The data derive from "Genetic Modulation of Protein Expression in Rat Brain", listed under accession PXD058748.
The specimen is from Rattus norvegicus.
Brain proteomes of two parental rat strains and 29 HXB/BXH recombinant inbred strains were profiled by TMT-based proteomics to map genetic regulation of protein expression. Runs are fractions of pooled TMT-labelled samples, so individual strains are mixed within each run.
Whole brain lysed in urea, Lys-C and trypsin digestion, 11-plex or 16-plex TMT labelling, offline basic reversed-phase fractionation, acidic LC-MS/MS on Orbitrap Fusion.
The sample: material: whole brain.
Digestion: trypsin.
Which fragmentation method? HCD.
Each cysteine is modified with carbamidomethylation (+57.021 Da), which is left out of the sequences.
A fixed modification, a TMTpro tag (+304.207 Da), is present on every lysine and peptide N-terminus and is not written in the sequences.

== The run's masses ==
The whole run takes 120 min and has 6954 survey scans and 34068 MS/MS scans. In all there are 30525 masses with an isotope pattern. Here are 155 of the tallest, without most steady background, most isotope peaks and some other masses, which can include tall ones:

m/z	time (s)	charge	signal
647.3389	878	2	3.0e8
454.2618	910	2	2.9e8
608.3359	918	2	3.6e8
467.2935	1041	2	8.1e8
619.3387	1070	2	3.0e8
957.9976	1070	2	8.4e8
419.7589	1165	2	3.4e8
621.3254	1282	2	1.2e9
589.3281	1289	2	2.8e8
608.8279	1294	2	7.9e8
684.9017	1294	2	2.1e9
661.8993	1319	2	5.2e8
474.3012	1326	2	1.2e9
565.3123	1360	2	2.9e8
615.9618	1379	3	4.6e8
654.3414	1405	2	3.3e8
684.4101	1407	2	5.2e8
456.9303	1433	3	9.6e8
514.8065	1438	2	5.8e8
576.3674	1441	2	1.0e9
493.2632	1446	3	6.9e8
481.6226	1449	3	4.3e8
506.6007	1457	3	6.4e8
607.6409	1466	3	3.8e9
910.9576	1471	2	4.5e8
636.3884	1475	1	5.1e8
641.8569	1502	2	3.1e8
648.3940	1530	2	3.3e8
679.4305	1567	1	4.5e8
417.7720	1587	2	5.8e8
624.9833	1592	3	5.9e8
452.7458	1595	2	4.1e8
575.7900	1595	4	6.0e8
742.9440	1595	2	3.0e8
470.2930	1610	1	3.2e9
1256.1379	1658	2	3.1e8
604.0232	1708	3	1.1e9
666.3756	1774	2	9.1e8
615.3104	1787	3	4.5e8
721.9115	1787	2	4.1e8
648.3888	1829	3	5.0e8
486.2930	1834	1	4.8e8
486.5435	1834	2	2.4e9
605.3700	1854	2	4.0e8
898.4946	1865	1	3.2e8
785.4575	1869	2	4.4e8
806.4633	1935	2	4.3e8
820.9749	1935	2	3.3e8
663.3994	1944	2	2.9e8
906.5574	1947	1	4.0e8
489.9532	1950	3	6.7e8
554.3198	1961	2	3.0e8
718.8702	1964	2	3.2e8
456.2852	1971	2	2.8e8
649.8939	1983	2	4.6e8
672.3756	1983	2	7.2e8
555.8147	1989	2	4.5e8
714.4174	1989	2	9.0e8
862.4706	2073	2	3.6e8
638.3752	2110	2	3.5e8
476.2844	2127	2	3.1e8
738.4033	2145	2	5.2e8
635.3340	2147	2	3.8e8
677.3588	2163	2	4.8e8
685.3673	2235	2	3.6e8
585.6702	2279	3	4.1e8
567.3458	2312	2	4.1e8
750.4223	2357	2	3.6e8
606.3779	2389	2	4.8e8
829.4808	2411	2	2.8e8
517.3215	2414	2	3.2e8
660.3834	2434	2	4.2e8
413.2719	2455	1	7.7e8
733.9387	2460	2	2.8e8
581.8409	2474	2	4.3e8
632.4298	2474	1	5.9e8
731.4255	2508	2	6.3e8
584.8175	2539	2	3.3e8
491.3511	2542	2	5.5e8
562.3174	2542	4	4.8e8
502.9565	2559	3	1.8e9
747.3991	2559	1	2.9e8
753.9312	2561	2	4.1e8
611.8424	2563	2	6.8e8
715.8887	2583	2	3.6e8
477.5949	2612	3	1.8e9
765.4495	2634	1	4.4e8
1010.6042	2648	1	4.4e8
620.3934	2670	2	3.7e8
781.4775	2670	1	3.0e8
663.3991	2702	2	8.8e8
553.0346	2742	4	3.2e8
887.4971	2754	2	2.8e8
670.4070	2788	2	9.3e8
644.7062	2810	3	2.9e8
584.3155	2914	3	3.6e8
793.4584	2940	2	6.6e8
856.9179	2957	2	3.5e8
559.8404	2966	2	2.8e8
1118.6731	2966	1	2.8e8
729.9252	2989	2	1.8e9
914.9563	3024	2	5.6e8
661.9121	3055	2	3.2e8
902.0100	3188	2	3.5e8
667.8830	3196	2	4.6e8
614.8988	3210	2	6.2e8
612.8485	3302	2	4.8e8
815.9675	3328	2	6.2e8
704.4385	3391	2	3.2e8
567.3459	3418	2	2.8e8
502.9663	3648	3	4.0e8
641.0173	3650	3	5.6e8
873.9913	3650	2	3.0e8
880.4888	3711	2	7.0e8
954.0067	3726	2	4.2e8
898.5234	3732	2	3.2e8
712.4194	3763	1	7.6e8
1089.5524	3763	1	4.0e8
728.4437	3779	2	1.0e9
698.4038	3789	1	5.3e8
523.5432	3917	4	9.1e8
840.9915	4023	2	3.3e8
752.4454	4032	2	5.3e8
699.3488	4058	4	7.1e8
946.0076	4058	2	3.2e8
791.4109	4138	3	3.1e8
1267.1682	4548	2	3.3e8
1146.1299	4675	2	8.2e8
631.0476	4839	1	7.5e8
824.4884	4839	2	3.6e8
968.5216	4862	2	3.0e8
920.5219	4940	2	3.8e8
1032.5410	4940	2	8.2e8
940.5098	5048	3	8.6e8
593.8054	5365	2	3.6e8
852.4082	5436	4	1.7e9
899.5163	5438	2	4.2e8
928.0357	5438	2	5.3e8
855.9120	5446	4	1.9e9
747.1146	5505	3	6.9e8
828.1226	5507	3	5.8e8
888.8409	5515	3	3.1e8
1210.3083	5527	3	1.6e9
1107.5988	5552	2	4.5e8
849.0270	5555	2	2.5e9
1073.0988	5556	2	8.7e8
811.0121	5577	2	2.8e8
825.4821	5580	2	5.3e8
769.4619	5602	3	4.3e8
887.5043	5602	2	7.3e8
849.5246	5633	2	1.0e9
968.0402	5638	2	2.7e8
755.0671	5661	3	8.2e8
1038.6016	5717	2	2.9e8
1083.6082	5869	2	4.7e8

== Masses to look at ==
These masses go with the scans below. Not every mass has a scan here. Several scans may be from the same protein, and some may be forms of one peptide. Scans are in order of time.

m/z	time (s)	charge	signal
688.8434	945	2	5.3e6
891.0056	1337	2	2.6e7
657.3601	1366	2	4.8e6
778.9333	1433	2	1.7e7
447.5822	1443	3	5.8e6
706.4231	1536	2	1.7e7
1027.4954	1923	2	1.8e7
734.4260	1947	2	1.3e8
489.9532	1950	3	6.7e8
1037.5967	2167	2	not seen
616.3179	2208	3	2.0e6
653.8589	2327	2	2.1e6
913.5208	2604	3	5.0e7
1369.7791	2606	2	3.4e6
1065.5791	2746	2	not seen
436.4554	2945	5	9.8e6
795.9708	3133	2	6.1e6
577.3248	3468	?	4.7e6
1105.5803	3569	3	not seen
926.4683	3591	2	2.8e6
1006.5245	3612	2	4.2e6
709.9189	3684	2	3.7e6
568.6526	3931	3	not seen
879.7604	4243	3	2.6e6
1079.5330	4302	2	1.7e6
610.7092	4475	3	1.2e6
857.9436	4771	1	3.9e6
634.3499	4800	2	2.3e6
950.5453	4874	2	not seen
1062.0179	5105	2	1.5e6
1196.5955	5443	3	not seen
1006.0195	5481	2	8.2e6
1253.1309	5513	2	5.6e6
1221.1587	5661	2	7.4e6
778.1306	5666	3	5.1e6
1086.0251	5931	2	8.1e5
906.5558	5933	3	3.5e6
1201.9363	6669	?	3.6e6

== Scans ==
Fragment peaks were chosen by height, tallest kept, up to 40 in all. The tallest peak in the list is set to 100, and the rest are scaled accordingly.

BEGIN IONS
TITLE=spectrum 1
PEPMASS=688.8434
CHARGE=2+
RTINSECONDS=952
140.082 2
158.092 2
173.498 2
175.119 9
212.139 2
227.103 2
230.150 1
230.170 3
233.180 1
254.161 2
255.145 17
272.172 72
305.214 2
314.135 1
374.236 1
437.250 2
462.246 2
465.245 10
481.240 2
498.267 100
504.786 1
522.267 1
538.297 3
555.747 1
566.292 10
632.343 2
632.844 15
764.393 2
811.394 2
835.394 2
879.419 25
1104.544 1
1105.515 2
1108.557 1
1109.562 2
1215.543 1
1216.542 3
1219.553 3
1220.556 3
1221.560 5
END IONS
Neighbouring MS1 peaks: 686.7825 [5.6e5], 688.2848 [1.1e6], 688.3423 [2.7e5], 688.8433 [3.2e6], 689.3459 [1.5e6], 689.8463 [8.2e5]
Best match: CTPTDPEPR
P(correct): 99%
Other candidates: n/a
From: Alpha-1-syntrophin (Snta1, A0A8J8Y1B9)
Peaks accounted for:
158.092  y1-17
175.119  y1
227.103  internal PE
254.161  y2-18
255.145  y2-17
272.172  y2
305.214  tag ion
314.135  internal PTD
437.250  a1
465.245  b1
481.240  y4-17
498.267  y4
538.297  a2
566.292  b2
764.393  b4
811.394  y7
879.419  b5
1105.515  b7

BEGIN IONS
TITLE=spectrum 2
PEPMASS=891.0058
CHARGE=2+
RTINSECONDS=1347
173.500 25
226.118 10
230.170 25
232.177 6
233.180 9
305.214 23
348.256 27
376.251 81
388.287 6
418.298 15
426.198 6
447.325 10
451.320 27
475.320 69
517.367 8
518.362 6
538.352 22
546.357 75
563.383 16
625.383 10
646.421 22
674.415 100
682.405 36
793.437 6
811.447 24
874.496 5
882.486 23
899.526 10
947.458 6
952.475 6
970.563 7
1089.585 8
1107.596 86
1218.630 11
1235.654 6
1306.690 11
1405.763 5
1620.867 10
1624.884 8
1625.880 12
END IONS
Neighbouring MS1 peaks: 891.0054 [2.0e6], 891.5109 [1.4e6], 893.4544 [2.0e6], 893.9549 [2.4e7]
Best match: AVAQPQAEGSSK
P(correct): 99%
Other candidates: n/a
From: Protein piccolo (Pclo, Q9JKS6)
Peaks accounted for:
226.118  internal QP
305.214  tag ion
348.256  a1
376.251  b1
426.198  internal PQAE
447.325  a2
451.320  y1
475.320  b2
518.362  a3
538.352  y2
546.357  b3
625.383  y3
646.421  a4
674.415  b4
682.405  y4
793.437  y5-18
811.447  y5
882.486  y6
899.526  b6
970.563  b7
1089.585  y8-18
1107.596  y8
1218.630  y9-17
1235.654  y9
1306.690  y10
1405.763  y11

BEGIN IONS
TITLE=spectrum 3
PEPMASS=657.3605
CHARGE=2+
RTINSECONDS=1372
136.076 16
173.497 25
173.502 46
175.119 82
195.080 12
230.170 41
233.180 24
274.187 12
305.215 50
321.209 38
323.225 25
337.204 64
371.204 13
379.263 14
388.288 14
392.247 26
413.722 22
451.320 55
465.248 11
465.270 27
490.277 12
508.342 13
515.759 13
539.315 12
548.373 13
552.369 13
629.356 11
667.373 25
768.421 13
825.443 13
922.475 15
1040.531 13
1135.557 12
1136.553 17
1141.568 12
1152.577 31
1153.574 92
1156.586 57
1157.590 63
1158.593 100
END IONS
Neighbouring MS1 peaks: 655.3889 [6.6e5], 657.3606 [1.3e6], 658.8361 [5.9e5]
Best match: SFQTGTNVR
P(correct): 99%
Other candidates: n/a
From: SEC24 homolog A, COPII coat complex component (Sec24a, D3ZZA8)
Peaks accounted for:
175.119  y1
274.187  y2
305.215  tag ion
371.204  y3-17
392.247  b1
539.315  b2
667.373  b3
768.421  b4
825.443  b5
922.475  y8
1040.531  b7

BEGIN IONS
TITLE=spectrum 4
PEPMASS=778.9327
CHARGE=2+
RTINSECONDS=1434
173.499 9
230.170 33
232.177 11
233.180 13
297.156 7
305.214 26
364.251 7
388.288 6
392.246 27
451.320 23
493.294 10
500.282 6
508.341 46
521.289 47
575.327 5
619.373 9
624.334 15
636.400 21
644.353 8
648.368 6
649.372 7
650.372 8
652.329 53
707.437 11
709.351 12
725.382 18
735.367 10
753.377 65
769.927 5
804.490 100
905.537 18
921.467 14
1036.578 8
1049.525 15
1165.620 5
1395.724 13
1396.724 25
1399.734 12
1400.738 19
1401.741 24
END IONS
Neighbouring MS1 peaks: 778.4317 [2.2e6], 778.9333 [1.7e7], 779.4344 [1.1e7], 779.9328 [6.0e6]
Best match: SEMTPAQGK
P(correct): 99%
Other candidates: n/a
From: Ribosome-binding protein 1 (Rrbp1, F1M853)
Peaks accounted for:
297.156  internal PAQ
305.214  tag ion
364.251  a1
392.246  b1
451.320  y1
493.294  a2
508.341  y2
521.289  b2
619.373  y3-17
624.334  a3
636.400  y3
652.329  b3
707.437  y4
725.382  a4
735.367  b4-18
753.377  b4
769.927  precursor-18^2
804.490  y5
905.537  y6
921.467  b6
1036.578  y7
1049.525  b7
1165.620  y8

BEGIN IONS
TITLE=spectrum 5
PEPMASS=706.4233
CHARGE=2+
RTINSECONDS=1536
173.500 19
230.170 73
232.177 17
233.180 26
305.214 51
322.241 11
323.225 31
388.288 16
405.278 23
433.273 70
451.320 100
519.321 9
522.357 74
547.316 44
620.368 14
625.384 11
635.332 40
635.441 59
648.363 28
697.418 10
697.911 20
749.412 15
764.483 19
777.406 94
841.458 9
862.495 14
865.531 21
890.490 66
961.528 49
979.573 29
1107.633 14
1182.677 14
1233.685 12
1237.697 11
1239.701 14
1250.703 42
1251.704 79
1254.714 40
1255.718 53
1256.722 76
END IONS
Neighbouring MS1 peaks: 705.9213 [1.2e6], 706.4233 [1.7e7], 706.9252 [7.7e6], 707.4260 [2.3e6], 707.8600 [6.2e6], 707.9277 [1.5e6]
Best match: QNTELAK
P(correct): 99%
Other candidates: n/a
From: Ribosome-binding protein 1 (Rrbp1, F1M853)
Peaks accounted for:
305.214  tag ion
405.278  a1
433.273  b1
451.320  y1
519.321  a2
522.357  y2
547.316  b2
620.368  a3
635.441  y3
648.363  b3
697.418  precursor-18^2
697.911  precursor-17^2
749.412  a4
764.483  y4
777.406  b4
862.495  a5
865.531  y5
890.490  b5
961.528  b6
979.573  y6

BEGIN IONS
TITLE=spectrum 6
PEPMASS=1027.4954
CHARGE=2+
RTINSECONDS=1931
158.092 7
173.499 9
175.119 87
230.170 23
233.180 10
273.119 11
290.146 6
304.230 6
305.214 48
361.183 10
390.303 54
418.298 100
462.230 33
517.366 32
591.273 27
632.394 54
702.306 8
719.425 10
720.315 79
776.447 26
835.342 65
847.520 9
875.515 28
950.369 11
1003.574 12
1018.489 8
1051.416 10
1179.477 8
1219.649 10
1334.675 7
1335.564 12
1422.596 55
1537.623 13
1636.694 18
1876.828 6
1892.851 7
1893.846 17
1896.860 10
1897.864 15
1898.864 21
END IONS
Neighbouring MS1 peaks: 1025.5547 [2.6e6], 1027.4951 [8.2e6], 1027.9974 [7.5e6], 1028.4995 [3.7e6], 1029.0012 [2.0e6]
Best match: IVDSGVQTDDEETADR
P(correct): 99%
Other candidates: n/a
From: Protein piccolo (Pclo, Q9JKS6)
Peaks accounted for:
158.092  y1-17
175.119  y1
273.119  y2-17
290.146  y2
305.214  tag ion
361.183  y3
390.303  a1
418.298  b1
462.230  y4
517.366  b2
591.273  y5
632.394  b3
702.306  y6-18
719.425  b4
720.315  y6
776.447  b5
835.342  y7
847.520  a6
875.515  b6
950.369  y8
1003.574  b7
1018.489  precursor-18^2
1051.416  y9
1179.477  y10
1219.649  b9
1334.675  b10
1335.564  y12
1422.596  y13
1537.623  y14
1636.694  y15

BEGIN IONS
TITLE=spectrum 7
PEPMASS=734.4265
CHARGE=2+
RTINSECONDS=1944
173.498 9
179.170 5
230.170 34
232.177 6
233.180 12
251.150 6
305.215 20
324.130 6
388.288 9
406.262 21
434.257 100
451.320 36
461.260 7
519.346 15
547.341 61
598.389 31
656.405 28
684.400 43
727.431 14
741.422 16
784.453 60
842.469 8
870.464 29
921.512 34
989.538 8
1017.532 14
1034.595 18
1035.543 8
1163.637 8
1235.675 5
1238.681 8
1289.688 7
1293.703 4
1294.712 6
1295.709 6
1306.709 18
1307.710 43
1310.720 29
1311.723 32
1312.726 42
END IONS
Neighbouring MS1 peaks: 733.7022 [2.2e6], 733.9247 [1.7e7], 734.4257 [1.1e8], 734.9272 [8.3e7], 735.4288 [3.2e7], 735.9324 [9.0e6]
Best match: ELHGEFK
P(correct): 99%
Other candidates: n/a
From: Neuronal membrane glycoprotein M6-b (Gpm6b, Q9JJK1)
Peaks accounted for:
251.150  internal LH
305.215  tag ion
324.130  internal HGE
406.262  a1
434.257  b1
451.320  y1
461.260  y5^2
519.346  a2
547.341  b2
598.389  y2
656.405  a3
684.400  b3
727.431  y3
741.422  b4
784.453  y4
842.469  a5
870.464  b5
921.512  y5
989.538  a6
1017.532  b6
1034.595  y6

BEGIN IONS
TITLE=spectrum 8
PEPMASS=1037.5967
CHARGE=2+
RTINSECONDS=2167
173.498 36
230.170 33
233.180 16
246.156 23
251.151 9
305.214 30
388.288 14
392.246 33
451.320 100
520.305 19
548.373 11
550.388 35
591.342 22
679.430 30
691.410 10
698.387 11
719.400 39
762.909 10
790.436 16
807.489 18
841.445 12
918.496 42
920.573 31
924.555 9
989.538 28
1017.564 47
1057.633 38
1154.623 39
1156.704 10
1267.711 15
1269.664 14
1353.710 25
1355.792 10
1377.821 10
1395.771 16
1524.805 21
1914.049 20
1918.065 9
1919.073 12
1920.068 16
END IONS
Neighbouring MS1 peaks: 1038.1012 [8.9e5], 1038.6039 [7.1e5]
Best match: SQAQAQVHLQEVK
P(correct): 99%
Other candidates: n/a
From: Synaptotagmin-5 (Syt5, P47861)
Peaks accounted for:
251.151  internal HL
305.214  tag ion
392.246  b1
451.320  y1
520.305  b2
550.388  y2
591.342  b3
679.430  y3
691.410  a4
698.387  b10^2
719.400  b4
762.909  b11^2
790.436  b5
807.489  y4
918.496  b6
920.573  y5
1017.564  b7
1057.633  y6
1154.623  b8
1156.704  y7
1267.711  b9
1355.792  y9
1395.771  b10
1524.805  b11

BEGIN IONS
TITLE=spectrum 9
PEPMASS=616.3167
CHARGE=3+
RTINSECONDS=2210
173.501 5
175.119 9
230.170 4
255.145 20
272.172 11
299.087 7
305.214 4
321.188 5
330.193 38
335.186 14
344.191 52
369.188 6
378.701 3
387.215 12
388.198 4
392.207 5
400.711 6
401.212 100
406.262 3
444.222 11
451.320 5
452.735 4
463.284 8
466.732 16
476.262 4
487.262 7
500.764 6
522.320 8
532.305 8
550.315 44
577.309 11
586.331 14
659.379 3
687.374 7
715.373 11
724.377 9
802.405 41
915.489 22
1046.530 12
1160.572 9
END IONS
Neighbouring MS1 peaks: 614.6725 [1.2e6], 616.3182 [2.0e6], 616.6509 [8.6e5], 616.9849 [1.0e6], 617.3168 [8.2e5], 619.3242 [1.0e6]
Best match: TGSHNMLSEVTNPR
P(correct): 99%
Other candidates: n/a
From: Protein phosphatase 1 regulatory subunit (Ppp1r12b, A6ICC9)
Peaks accounted for:
175.119  y1
255.145  y2-17
272.172  y2
305.214  tag ion
335.186  b4-18^2
344.191  b4^2
369.188  y3-17
392.207  b5-18^2
401.212  b5^2
406.262  b1
463.284  b2
466.732  b6^2
487.262  y4
522.320  a3
532.305  b3-18
550.315  b3
586.331  y5
659.379  a4
687.374  b4
715.373  y6
802.405  y7
915.489  y8
1046.530  y9
1160.572  y10

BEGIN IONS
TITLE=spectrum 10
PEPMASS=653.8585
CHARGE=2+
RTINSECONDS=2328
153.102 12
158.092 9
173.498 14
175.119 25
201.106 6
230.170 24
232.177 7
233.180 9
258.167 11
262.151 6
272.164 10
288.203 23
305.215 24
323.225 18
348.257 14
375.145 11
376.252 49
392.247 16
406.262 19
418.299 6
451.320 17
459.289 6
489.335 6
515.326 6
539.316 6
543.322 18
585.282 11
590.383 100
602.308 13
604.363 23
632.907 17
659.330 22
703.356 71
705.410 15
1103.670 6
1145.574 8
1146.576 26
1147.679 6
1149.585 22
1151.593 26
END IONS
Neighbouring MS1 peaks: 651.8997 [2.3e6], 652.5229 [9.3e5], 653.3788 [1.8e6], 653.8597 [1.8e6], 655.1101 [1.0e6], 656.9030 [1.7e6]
Best match: ALDTPLCGR
P(correct): 99%
Other candidates: n/a
From: Aftiphilin (Aftph, A0A8I5ZX25)
Peaks accounted for:
158.092  y1-17
175.119  y1
305.215  tag ion
348.257  a1
375.145  y3-17
376.252  b1
489.335  b2
585.282  y5-17
602.308  y5
604.363  b3
703.356  y6
705.410  b4

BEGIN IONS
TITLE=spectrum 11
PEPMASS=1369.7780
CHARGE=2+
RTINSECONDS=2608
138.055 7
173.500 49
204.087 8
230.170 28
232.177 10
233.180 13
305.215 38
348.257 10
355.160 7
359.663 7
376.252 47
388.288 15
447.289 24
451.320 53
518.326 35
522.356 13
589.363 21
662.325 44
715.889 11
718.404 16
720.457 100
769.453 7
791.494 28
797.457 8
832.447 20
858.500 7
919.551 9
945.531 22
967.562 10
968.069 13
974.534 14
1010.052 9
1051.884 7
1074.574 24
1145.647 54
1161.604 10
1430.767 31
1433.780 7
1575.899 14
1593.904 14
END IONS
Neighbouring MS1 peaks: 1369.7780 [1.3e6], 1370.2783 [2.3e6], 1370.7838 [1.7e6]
Best match: AAAAENLESKPEQAPTAK
P(correct): 99%
Other candidates: n/a
From: Protein piccolo (Pclo, Q9JKS6)
Peaks accounted for:
305.215  tag ion
348.257  a1
355.160  internal PEQ
376.252  b1
447.289  b2
451.320  y1
518.326  b3
522.356  y2
589.363  b4
718.404  b5
720.457  y4
791.494  y5
797.457  b10^2
832.447  b6
919.551  y6
945.531  b7
974.534  b13^2
1010.052  b14^2
1074.574  b8
1145.647  y8
1161.604  b9
1575.899  b10-18
1593.904  b10

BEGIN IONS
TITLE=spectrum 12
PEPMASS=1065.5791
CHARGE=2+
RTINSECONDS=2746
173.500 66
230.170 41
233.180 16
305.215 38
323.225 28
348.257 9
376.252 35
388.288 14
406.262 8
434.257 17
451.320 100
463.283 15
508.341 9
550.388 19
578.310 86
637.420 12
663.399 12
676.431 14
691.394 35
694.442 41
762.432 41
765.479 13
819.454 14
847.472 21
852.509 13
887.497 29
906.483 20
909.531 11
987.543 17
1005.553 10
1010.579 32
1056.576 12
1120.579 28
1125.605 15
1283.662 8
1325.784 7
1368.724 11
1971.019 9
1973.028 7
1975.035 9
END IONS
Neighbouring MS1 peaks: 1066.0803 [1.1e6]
Best match: ASDLAGSVDTGSAGSVK
P(correct): 99%
Other candidates: n/a
From: Caskin-1 (Caskin1, Q8VHK2)
Peaks accounted for:
305.215  tag ion
348.257  a1
376.252  b1
451.320  y1
463.283  b2
550.388  y2
578.310  b3
637.420  y3
663.399  a4
676.431  y4-18
691.394  b4
694.442  y4
762.432  b5
765.479  y5
819.454  b6
852.509  y6
906.483  b7
909.531  y7
987.543  b8-18
1005.553  b8
1010.579  y8
1056.576  precursor-18^2
1120.579  b9
1125.605  y9
1368.724  y12

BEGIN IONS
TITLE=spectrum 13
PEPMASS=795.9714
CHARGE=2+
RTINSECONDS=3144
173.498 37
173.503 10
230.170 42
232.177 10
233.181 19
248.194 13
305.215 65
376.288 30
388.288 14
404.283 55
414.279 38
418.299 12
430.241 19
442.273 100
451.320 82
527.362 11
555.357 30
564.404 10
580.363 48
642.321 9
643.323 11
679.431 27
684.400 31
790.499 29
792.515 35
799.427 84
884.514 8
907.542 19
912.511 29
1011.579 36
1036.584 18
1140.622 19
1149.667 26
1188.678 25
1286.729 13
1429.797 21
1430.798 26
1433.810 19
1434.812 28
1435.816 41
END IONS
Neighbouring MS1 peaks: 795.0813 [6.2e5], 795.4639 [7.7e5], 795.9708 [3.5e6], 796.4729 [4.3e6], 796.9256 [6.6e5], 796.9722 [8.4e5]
Best match: HLEDLVEK
P(correct): 99%
Other candidates: n/a
From: Ribosome-binding protein 1 (Rrbp1, F1M853)
Peaks accounted for:
305.215  tag ion
414.279  a1
442.273  b1
451.320  y1
527.362  a2
555.357  b2
580.363  y2
679.431  y3
684.400  b3
792.515  y4
799.427  b4
884.514  a5
907.542  y5
912.511  b5
1011.579  b6
1036.584  y6
1140.622  b7
1149.667  y7

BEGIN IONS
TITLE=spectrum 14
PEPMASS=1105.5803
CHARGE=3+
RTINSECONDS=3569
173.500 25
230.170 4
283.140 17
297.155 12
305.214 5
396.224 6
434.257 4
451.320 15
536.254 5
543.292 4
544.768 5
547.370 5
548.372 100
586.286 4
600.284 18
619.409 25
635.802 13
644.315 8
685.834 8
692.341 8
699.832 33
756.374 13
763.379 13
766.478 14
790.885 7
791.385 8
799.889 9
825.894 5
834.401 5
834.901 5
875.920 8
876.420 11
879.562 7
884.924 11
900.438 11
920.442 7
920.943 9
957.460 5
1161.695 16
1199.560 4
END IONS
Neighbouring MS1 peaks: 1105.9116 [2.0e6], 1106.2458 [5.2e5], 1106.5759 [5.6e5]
Best match: EEEAHGGGQAQLSSTAPAQPGQLFAPK
P(correct): 99%
Other candidates: n/a
From: SET binding factor 1 (Sbf1, M0RAP5)
Peaks accounted for:
283.140  internal QPG
297.155  internal PAQ
305.214  tag ion
396.224  internal PGQL
434.257  b1
451.320  y1
536.254  b8^2
543.292  internal PGQLF
548.372  y2
600.284  b9^2
619.409  y3
635.802  b10^2
692.341  b3
699.832  b11^2
756.374  b12^2
763.379  b4
766.478  y4
790.885  b13-18^2
791.385  b13-18^2 isotope
799.889  b13^2
834.401  b14-18^2
834.901  b14-18^2 isotope
879.562  y5
884.924  b15-18^2
900.438  b5
920.442  b16-18^2
920.943  b16-17^2
957.460  b6
1161.695  y8
1199.560  b9

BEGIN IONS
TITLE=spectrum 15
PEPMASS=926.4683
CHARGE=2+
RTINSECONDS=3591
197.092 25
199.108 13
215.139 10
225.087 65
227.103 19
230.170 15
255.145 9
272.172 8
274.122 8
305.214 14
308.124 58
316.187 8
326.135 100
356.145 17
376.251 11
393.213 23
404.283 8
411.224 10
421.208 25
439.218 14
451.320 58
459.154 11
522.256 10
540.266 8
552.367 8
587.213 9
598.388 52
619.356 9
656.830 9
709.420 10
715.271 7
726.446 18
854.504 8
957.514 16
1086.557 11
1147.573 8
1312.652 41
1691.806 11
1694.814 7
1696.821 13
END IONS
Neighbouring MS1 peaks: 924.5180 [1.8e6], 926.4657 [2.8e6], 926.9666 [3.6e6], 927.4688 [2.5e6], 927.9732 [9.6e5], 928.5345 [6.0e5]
Best match: AEAEAQAEELSFPR
P(correct): 90%
Other candidates: n/a
From: Pyruvate carboxylase, mitochondrial (Pc, P52873)
Peaks accounted for:
255.145  y2-17
272.172  y2
305.214  tag ion
376.251  b1
619.356  y5
1147.573  y10

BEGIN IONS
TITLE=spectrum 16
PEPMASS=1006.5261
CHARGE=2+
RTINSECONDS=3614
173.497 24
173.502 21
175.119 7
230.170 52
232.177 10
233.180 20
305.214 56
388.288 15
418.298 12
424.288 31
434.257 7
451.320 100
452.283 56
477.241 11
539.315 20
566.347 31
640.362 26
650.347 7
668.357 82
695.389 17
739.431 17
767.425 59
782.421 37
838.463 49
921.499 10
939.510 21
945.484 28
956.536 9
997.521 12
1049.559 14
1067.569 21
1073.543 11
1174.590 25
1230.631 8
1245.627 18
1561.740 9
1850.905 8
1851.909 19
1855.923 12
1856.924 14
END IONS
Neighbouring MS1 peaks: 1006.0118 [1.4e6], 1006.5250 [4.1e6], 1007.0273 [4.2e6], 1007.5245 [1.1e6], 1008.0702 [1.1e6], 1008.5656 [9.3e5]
Best match: FSEVATQYSEDK
P(correct): 99%
Other candidates: n/a
From: Peptidyl-prolyl cis-trans isomerase (Pin4, A0ABK0LY56)
Peaks accounted for:
305.214  tag ion
424.288  a1
451.320  y1
452.283  b1
539.315  b2
566.347  y2
640.362  a3
650.347  b3-18
668.357  b3
695.389  y3
739.431  a4
767.425  b4
782.421  y4
838.463  b5
921.499  b6-18
939.510  b6
945.484  y5
997.521  precursor-18^2
1049.559  b7-18
1067.569  b7
1073.543  y6
1174.590  y7
1230.631  b8
1245.627  y8
1561.740  b11

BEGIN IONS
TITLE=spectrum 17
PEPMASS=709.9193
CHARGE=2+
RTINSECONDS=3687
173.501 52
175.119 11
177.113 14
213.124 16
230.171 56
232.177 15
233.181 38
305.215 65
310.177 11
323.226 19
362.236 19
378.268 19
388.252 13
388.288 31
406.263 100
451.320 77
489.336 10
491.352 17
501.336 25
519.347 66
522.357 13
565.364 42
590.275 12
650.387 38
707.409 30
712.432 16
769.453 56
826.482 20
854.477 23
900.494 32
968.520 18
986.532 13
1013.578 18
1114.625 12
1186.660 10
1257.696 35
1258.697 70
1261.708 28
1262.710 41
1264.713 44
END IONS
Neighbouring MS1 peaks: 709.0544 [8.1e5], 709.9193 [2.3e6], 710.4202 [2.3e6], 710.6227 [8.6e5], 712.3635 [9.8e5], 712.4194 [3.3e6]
Best match: TIMGFNK
P(correct): 99%
Other candidates: n/a
From: Very-long-chain 3-oxoacyl-CoA reductase (Hsd17b12, Q6P7R8)
Peaks accounted for:
305.215  tag ion
378.268  a1
406.263  b1
451.320  y1
491.352  a2
501.336  b2-18
519.347  b2
565.364  y2
650.387  b3
707.409  b4
712.432  y3
769.453  y4
826.482  a5
854.477  b5
900.494  y5
968.520  b6
1013.578  y6

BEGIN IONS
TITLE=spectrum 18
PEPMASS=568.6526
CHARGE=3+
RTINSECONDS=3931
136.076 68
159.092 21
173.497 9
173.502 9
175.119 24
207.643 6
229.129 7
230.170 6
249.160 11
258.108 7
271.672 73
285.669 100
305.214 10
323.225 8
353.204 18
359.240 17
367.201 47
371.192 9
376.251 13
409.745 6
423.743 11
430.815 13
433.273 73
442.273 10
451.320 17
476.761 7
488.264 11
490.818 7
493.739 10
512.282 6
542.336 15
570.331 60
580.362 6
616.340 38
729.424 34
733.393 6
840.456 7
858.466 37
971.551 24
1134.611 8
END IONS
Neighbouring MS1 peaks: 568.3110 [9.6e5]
Best match: AGHYLELGAEIAR
P(correct): 99%
Other candidates: n/a
From: alpha-1,2-Mannosidase (Man1a2, D3ZR49)
Peaks accounted for:
136.076  imm. Y
175.119  y1
229.129  y2-17
258.108  internal GAE
285.669  b3^2
305.214  tag ion
359.240  y3
367.201  b4^2
371.192  internal ELGA
376.251  b1
423.743  b5^2
433.273  b2
488.264  b6^2
542.336  a3
570.331  b3
616.340  y6
729.424  y7
733.393  b4
840.456  y8-18
858.466  y8
971.551  y9
1134.611  y10

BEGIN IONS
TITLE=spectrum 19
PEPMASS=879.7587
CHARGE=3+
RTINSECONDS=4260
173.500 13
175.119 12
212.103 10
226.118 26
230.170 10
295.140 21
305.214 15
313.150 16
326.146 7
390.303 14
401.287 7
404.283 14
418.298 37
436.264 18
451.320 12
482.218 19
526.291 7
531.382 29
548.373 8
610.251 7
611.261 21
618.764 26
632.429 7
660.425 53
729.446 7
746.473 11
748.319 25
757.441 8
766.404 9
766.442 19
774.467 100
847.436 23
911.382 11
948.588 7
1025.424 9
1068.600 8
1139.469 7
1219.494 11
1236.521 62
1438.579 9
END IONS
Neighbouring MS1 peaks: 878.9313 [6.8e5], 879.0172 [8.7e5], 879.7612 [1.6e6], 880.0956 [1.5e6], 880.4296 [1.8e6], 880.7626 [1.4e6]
Best match: ILENPQSLSDPNNYHEFCR
P(correct): 99%
Other candidates: n/a
From: Exportin 7 (Xpo7, F1LQM9)
Peaks accounted for:
175.119  y1
212.103  internal NP
226.118  internal PQ
295.140  internal PQS-18
305.214  tag ion
313.150  internal PQS
326.146  internal PNN
390.303  a1
418.298  b1
482.218  y3
531.382  b2
610.251  y9-17^2
611.261  y4
618.764  y9^2
632.429  a3
660.425  b3
746.473  a4
748.319  y5
757.441  b4-17
774.467  b4
911.382  y6
1025.424  y7
1068.600  b7-18
1139.469  y8
1219.494  y9-17
1236.521  y9
1438.579  y11

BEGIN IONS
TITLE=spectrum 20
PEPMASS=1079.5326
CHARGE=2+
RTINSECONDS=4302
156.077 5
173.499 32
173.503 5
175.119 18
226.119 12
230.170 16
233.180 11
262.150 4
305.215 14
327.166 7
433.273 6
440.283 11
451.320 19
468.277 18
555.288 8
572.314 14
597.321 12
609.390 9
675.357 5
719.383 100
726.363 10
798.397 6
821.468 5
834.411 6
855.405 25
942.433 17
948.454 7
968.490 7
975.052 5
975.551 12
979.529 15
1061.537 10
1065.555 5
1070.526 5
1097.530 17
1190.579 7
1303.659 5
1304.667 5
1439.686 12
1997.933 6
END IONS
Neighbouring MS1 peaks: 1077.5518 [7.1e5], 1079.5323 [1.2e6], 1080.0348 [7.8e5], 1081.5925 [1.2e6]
Best match: YEEELEINDFPQTAR
P(correct): 99%
Other candidates: n/a
From: Probable ATP-dependent RNA helicase DDX46 (Ddx46, Q62780)
Peaks accounted for:
175.119  y1
226.119  internal PQ
305.215  tag ion
327.166  internal PQT
440.283  a1
468.277  b1
555.288  y5-17
572.314  y5
597.321  b2
719.383  y6
726.363  b3
834.411  y7
855.405  b4
948.454  y8
968.490  b5
1061.537  y9
1070.526  precursor-18^2
1097.530  b6
1190.579  y10
1303.659  y11
1304.667  y11 isotope
1439.686  b9

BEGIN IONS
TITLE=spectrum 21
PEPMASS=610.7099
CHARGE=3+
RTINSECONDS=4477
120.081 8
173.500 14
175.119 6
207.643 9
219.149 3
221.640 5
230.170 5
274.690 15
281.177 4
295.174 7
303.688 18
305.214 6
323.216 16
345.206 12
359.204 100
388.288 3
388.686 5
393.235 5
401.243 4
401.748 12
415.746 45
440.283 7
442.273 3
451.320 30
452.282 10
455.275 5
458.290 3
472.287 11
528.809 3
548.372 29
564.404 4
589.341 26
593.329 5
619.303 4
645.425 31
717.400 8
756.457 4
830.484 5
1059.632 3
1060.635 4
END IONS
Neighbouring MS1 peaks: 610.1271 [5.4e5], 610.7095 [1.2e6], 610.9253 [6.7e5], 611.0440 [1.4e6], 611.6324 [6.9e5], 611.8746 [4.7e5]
Best match: FHQLLLEPPK
P(correct): 99%
Other candidates: n/a
From: Protein phosphatase 6, regulatory subunit 1 (Ppp6r1, A0ABK0LTU6)
Peaks accounted for:
120.081  imm. F
274.690  y2^2
295.174  b2^2
305.214  tag ion
323.216  y3^2
359.204  b3^2
415.746  b4^2
451.320  y1
452.282  b1
472.287  b5^2
548.372  y2
589.341  b2
645.425  y3
717.400  b3
756.457  y4-18
830.484  b4

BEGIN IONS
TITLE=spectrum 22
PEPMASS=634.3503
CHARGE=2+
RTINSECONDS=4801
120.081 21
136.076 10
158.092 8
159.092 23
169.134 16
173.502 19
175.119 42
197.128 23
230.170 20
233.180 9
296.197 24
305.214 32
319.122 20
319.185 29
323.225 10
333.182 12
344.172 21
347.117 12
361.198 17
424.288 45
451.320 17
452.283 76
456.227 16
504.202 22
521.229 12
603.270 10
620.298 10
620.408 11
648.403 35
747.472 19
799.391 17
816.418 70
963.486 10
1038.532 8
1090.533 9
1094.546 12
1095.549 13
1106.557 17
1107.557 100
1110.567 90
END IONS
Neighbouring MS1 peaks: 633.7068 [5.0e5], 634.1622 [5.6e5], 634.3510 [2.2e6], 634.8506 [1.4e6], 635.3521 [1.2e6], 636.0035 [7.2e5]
Best match: FPVVCWR
P(correct): 99%
Other candidates: n/a
From: SET binding factor 1 (Sbf1, M0RAP5)
Peaks accounted for:
120.081  imm. F
158.092  y1-17
159.092  imm. W
169.134  internal PV-28
175.119  y1
197.128  internal PV
296.197  internal PVV
305.214  tag ion
319.122  internal CW-28
344.172  y2-17
347.117  internal CW
361.198  y2
424.288  a1
452.283  b1
456.227  internal PVVC
504.202  y3-17
521.229  y3
603.270  y4-17
620.298  y4
620.408  a3
648.403  b3
747.472  b4
799.391  y6-17
816.418  y6

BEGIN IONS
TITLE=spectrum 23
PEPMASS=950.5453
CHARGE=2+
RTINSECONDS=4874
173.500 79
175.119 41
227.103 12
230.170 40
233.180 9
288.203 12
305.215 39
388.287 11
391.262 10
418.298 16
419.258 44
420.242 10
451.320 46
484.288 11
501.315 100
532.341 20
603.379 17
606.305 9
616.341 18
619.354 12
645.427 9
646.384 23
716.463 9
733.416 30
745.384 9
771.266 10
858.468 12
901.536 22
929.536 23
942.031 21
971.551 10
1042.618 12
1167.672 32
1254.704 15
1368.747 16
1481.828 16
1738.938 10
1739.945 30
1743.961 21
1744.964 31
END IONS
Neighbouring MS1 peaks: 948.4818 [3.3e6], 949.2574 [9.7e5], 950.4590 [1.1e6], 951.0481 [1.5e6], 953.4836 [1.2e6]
Best match: NLNSPVLLEDNVIR
P(correct): 99%
Other candidates: n/a
From: Similar to GPI7 (Predicted) (Pigg, A6KPG3)
Peaks accounted for:
175.119  y1
288.203  y2
305.215  tag ion
391.262  a1
419.258  b1
484.288  y4-17
501.315  y4
532.341  b2
616.341  y5
646.384  b3
733.416  b4
745.384  y6
858.468  y7
901.536  a6
929.536  b6
942.031  precursor-17^2
971.551  y8
1042.618  b7
1167.672  y10
1254.704  y11
1368.747  y12
1481.828  y13

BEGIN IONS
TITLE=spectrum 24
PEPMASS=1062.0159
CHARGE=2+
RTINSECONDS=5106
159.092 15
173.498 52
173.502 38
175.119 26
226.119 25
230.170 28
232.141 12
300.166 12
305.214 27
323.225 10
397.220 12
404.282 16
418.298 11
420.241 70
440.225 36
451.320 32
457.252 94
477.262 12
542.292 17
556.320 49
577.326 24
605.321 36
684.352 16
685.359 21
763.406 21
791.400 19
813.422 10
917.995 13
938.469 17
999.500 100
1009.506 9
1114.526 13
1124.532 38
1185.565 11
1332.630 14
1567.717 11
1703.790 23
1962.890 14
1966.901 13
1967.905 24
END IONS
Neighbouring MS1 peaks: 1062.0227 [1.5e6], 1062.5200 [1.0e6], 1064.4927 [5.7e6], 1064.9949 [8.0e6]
Best match: DGQWFADWQEVPQGR
P(correct): 99%
Other candidates: n/a
From: tRNA (cytosine(34)-C(5))-methyltransferase (Nsun2, D4A3S8)
Peaks accounted for:
159.092  imm. W
175.119  y1
226.119  internal PQ
232.141  y2
305.214  tag ion
420.241  b1
440.225  y4-17
457.252  y4
477.262  b2
556.320  y5
577.326  a3
605.321  b3
685.359  y6
763.406  a4
791.400  b4
813.422  y7
938.469  b5
999.500  y8
1009.506  b6
1114.526  y9
1124.532  b7
1185.565  y10
1332.630  y11
1567.717  b10
1703.790  y14

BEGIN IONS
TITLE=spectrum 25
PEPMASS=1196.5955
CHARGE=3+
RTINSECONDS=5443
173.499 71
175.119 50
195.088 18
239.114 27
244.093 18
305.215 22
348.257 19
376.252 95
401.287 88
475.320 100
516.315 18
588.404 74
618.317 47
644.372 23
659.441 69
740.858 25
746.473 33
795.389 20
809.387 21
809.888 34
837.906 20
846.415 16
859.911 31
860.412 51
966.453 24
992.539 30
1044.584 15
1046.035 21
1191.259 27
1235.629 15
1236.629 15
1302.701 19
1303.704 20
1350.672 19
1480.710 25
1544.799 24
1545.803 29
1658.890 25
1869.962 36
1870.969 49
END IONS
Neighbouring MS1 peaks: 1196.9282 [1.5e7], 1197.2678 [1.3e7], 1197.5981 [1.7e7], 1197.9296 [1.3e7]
Best match: AVLASMDNENMHTPDIGGQGTTSQAIQDIIR
P(correct): 99%
Other candidates: n/a
From: Isocitrate dehydrogenase [NAD] subunit gamma 1, mitochondrial (Idh3g, P41565)
Peaks accounted for:
175.119  y1
239.114  internal HT
244.093  internal NE
305.215  tag ion
348.257  a1
376.252  b1
401.287  y3
475.320  b2
516.315  y4
588.404  b3
644.372  y5
659.441  b4
746.473  b5
809.387  b12^2
809.888  b12^2 isotope
859.911  b13^2
860.412  b13^2 isotope
992.539  b7
1046.035  y20-17^2
1235.629  b9
1236.629  b9 isotope
1302.701  y12
1303.704  y12 isotope
1480.710  b11
1544.799  y15
1545.803  y15 isotope
1869.962  y18
1870.969  y18 isotope

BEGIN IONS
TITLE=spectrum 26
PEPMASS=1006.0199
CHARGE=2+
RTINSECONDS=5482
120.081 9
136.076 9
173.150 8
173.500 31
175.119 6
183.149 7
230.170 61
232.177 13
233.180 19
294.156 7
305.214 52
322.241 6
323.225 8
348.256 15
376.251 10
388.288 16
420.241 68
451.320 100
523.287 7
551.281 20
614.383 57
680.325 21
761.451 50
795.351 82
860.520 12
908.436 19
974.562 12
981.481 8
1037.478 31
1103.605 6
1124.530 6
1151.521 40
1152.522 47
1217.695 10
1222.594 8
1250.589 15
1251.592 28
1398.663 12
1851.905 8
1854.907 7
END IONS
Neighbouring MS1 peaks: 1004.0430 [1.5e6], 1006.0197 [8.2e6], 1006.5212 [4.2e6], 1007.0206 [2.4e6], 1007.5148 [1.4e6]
Best match: DMEDLENVFYK
P(correct): 99%
Other candidates: n/a
From: Complement C2 (Q7TP05)
Peaks accounted for:
120.081  imm. F
136.076  imm. Y
305.214  tag ion
420.241  b1
451.320  y1
523.287  a2
551.281  b2
614.383  y2
680.325  b3
761.451  y3
795.351  b4
860.520  y4
908.436  b5
974.562  y5
1037.478  b6
1103.605  y6
1151.521  b7
1152.522  b7 isotope
1222.594  a8
1250.589  b8

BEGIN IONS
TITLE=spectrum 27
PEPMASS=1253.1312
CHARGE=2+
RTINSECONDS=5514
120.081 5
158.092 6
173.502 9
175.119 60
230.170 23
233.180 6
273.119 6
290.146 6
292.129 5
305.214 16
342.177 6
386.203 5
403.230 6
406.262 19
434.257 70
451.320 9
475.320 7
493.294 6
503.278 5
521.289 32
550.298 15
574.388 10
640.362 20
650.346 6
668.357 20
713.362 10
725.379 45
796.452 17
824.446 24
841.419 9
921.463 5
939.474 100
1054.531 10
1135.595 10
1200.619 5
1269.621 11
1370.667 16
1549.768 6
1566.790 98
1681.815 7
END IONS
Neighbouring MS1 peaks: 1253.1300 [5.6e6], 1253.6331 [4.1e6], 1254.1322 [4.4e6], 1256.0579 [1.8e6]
Best match: ESFGVDPVTSQNVQYFLDR
P(correct): 99%
Other candidates: n/a
From: [Pyruvate dehydrogenase (acetyl-transferring)] kinase isozyme 1, mitochondrial (Pdk1, Q63065)
Peaks accounted for:
120.081  imm. F
158.092  y1-17
175.119  y1
273.119  y2-17
290.146  y2
292.129  internal QY
305.214  tag ion
342.177  internal QNV
386.203  y3-17
403.230  y3
406.262  a1
434.257  b1
493.294  a2
503.278  b2-18
521.289  b2
550.298  y4
640.362  a3
650.346  b3-18
668.357  b3
713.362  y5
725.379  b4
796.452  a5
824.446  b5
841.419  y6
921.463  b6-18
939.474  b6
1054.531  y8
1135.595  b8
1269.621  y10
1370.667  y11
1549.768  y13-17
1566.790  y13
1681.815  y14

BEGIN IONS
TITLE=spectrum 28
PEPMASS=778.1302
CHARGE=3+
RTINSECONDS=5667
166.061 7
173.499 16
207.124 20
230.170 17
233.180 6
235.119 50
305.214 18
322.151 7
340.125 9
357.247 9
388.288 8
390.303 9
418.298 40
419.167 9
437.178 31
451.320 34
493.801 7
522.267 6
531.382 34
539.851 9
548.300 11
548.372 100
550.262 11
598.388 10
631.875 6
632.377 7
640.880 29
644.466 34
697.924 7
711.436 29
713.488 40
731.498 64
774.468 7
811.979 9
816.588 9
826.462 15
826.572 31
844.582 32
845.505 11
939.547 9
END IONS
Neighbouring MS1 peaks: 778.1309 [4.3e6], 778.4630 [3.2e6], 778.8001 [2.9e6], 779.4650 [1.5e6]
Best match: LLLSIPHSDLLDYPK
P(correct): 99%
Other candidates: n/a
From: Exportin 7 (Xpo7, F1LQM9)
Peaks accounted for:
207.124  internal PH-28
235.119  internal PH
305.214  tag ion
322.151  internal PHS
340.125  internal HSD
390.303  a1
418.298  b1
437.178  internal PHSD
451.320  y1
531.382  b2
539.851  b7^2
548.372  y2
550.262  internal PHSDL
631.875  b9-18^2
632.377  b9-18^2 isotope
640.880  b9^2
644.466  b3
711.436  y3
713.488  b4-18
731.498  b4
816.588  a5
826.462  y4
826.572  b5-18
844.582  b5
939.547  y5

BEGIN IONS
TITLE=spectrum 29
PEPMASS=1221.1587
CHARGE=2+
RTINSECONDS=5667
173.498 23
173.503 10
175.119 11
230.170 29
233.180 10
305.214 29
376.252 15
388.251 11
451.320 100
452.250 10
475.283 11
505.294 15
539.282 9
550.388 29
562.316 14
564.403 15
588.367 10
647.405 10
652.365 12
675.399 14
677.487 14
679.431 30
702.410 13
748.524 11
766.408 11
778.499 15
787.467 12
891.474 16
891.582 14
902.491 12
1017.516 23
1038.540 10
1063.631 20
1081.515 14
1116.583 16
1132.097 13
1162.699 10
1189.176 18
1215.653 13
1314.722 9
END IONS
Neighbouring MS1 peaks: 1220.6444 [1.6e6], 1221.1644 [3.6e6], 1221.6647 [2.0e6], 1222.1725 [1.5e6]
Best match: AEGISEFYDYDVALIK
P(correct): 99%
Other candidates: n/a
From: Complement C2 (Q7TP05)
Peaks accounted for:
305.214  tag ion
376.252  b1
451.320  y1
505.294  b2
562.316  b3
564.403  y2
647.405  a4
675.399  b4
677.487  y3
748.524  y4
891.474  b6
1038.540  b7
Probably co-isolated: M[Oxidation]SINAEDVVVGDLVEVK (2+, m/z 1221.18): b2 539.282, y2 550.388, b3 652.365, y3 679.431, b4 766.408, y4 778.499, y5 891.582, y7 1063.631, b7 1081.515, y8 1162.699

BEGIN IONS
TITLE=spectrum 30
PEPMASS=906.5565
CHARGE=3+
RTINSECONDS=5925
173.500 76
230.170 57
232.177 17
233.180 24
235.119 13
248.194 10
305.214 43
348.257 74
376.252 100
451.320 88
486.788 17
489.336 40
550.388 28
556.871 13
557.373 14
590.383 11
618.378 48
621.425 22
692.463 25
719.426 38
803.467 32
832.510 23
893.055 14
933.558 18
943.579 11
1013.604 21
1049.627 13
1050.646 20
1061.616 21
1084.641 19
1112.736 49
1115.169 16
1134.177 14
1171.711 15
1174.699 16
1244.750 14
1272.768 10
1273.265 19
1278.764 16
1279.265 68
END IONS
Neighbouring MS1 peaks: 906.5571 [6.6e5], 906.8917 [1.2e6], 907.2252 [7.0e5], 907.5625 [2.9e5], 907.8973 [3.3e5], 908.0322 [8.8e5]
Best match: ALETLTGALFQRPPLIAAVK
P(correct): 99%
Other candidates: n/a
From: H/ACA ribonucleoprotein complex subunit DKC1 (Dkc1, P40615)
Peaks accounted for:
305.214  tag ion
348.257  a1
376.252  b1
451.320  y1
489.336  b2
550.388  y2
556.871  y8^2
557.373  y8^2 isotope
590.383  a3
618.378  b3
621.425  y3
692.463  y4
719.426  b4
803.467  b12^2
832.510  b5
893.055  y14^2
933.558  b6
943.579  y15^2
1013.604  b16^2
1050.646  y17^2
1061.616  b8
1084.641  b18^2
1112.736  y8
1115.169  y18^2
1134.177  b19^2
1171.711  y19^2
1174.699  b9

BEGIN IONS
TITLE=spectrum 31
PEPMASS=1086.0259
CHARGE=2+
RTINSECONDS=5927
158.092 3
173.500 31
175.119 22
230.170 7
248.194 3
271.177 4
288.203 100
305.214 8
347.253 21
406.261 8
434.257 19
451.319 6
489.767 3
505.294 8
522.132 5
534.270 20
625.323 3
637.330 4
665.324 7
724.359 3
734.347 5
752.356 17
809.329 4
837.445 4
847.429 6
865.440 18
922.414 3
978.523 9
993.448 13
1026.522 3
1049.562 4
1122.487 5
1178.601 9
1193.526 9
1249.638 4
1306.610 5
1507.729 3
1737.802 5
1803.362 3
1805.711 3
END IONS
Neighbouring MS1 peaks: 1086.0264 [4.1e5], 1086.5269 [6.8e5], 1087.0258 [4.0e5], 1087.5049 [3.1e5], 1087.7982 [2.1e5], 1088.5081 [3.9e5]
Best match: EACSILAEALCDMDIR
P(correct): 99%
Other candidates: n/a
From: Protein phosphatase 1 regulatory subunit (Ppp1r12b, A6ICC9)
Peaks accounted for:
158.092  y1-17
175.119  y1
271.177  y2-17
288.203  y2
305.214  tag ion
406.261  a1
434.257  b1
505.294  b2
522.132  internal CDMD
534.270  y4
637.330  a3
665.324  b3
724.359  a4
734.347  b4-18
752.356  b4
809.329  y6
837.445  a5
847.429  b5-18
865.440  b5
922.414  y7
978.523  b6
993.448  y8
1049.562  b7
1122.487  y9
1178.601  b8
1193.526  y10
1249.638  b9
1306.610  y11
1737.802  y15

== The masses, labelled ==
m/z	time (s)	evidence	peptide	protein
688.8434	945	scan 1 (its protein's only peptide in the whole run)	CTPTDPEPR	Snta1 (rests on one peptide)
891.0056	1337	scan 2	AVAQPQAEGSSK	Pclo
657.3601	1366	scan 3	SFQTGTNVR	Sec24a
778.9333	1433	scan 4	SEMTPAQGK	Rrbp1
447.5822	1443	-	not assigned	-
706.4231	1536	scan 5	QNTELAK	Rrbp1
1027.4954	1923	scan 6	IVDSGVQTDDEETADR	Pclo
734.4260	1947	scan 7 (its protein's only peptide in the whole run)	ELHGEFK	Gpm6b (rests on one peptide)
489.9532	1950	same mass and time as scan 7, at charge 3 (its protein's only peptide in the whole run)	ELHGEFK	Gpm6b (rests on one peptide)
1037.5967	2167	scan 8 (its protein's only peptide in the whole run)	SQAQAQVHLQEVK	Syt5 (rests on one peptide)
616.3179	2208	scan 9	TGSHNMLSEVTNPR	Ppp1r12b
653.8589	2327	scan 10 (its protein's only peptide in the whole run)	ALDTPLCGR	Aftph (rests on one peptide)
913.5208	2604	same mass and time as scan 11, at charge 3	AAAAENLESKPEQAPTAK	Pclo
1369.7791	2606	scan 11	AAAAENLESKPEQAPTAK	Pclo
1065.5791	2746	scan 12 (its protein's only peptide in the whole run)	ASDLAGSVDTGSAGSVK	Caskin1 (rests on one peptide)
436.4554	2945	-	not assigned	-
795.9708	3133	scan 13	HLEDLVEK	Rrbp1
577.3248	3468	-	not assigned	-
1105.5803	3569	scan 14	EEEAHGGGQAQLSSTAPAQPGQLFAPK	Sbf1
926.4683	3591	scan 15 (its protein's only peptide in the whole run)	AEAEAQAEELSFPR	Pc (rests on one peptide)
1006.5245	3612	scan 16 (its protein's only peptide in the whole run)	FSEVATQYSEDK	Pin4 (rests on one peptide)
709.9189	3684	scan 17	TIMGFNK	Hsd17b12
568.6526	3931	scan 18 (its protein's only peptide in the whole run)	AGHYLELGAEIAR	Man1a2 (rests on one peptide)
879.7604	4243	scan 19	ILENPQSLSDPNNYHEFCR	Xpo7
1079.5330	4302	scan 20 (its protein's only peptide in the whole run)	YEEELEINDFPQTAR	Ddx46 (rests on one peptide)
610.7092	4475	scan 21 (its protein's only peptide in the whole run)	FHQLLLEPPK	Ppp6r1 (rests on one peptide)
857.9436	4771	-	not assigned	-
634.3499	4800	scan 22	FPVVCWR	Sbf1
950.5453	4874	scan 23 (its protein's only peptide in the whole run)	NLNSPVLLEDNVIR	Pigg (rests on one peptide)
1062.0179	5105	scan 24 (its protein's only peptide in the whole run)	DGQWFADWQEVPQGR	Nsun2 (rests on one peptide)
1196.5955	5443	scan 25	AVLASMDNENMHTPDIGGQGTTSQAIQDIIR	Idh3g
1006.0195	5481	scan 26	DMEDLENVFYK	Complement C2 (Q7TP05)
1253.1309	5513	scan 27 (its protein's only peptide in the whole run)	ESFGVDPVTSQNVQYFLDR	Pdk1 (rests on one peptide)
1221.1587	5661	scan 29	AEGISEFYDYDVALIK	Complement C2 (Q7TP05)
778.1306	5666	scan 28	LLLSIPHSDLLDYPK	Xpo7
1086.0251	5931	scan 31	EACSILAEALCDMDIR	Ppp1r12b
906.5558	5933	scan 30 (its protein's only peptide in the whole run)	ALETLTGALFQRPPLIAAVK	Dkc1 (rests on one peptide)
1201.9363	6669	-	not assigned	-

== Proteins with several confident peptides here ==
- Scans 2, 6 and 11: 3 peptides of Protein piccolo (Pclo, Q9JKS6). These scans cover residues 953-970, 1265-1276 and 3385-3400 of its 5085 residues.
- Scans 4, 5 and 13: 3 peptides of Ribosome-binding protein 1 (Rrbp1, F1M853). These scans cover residues 652-660, 870-876 and 1223-1230 of its 1453 residues.
- Scans 9 and 31: 2 peptides of Protein phosphatase 1 regulatory subunit (Ppp1r12b, A6ICC9). These scans cover residues 264-279 and 444-457 of its 993 residues.
- Scans 14 and 22: 2 peptides of SET binding factor 1 (Sbf1, M0RAP5). These scans cover residues 105-131 and 1192-1198 of its 1893 residues.
- Scans 19 and 28: 2 peptides of Exportin 7 (Xpo7, F1LQM9). These scans cover residues 315-333 and 872-886 of its 1088 residues.
- Scans 26 and 29: 2 peptides of Complement C2 (Q7TP05). These scans cover residues 809-819 and 918-933 of its 1116 residues.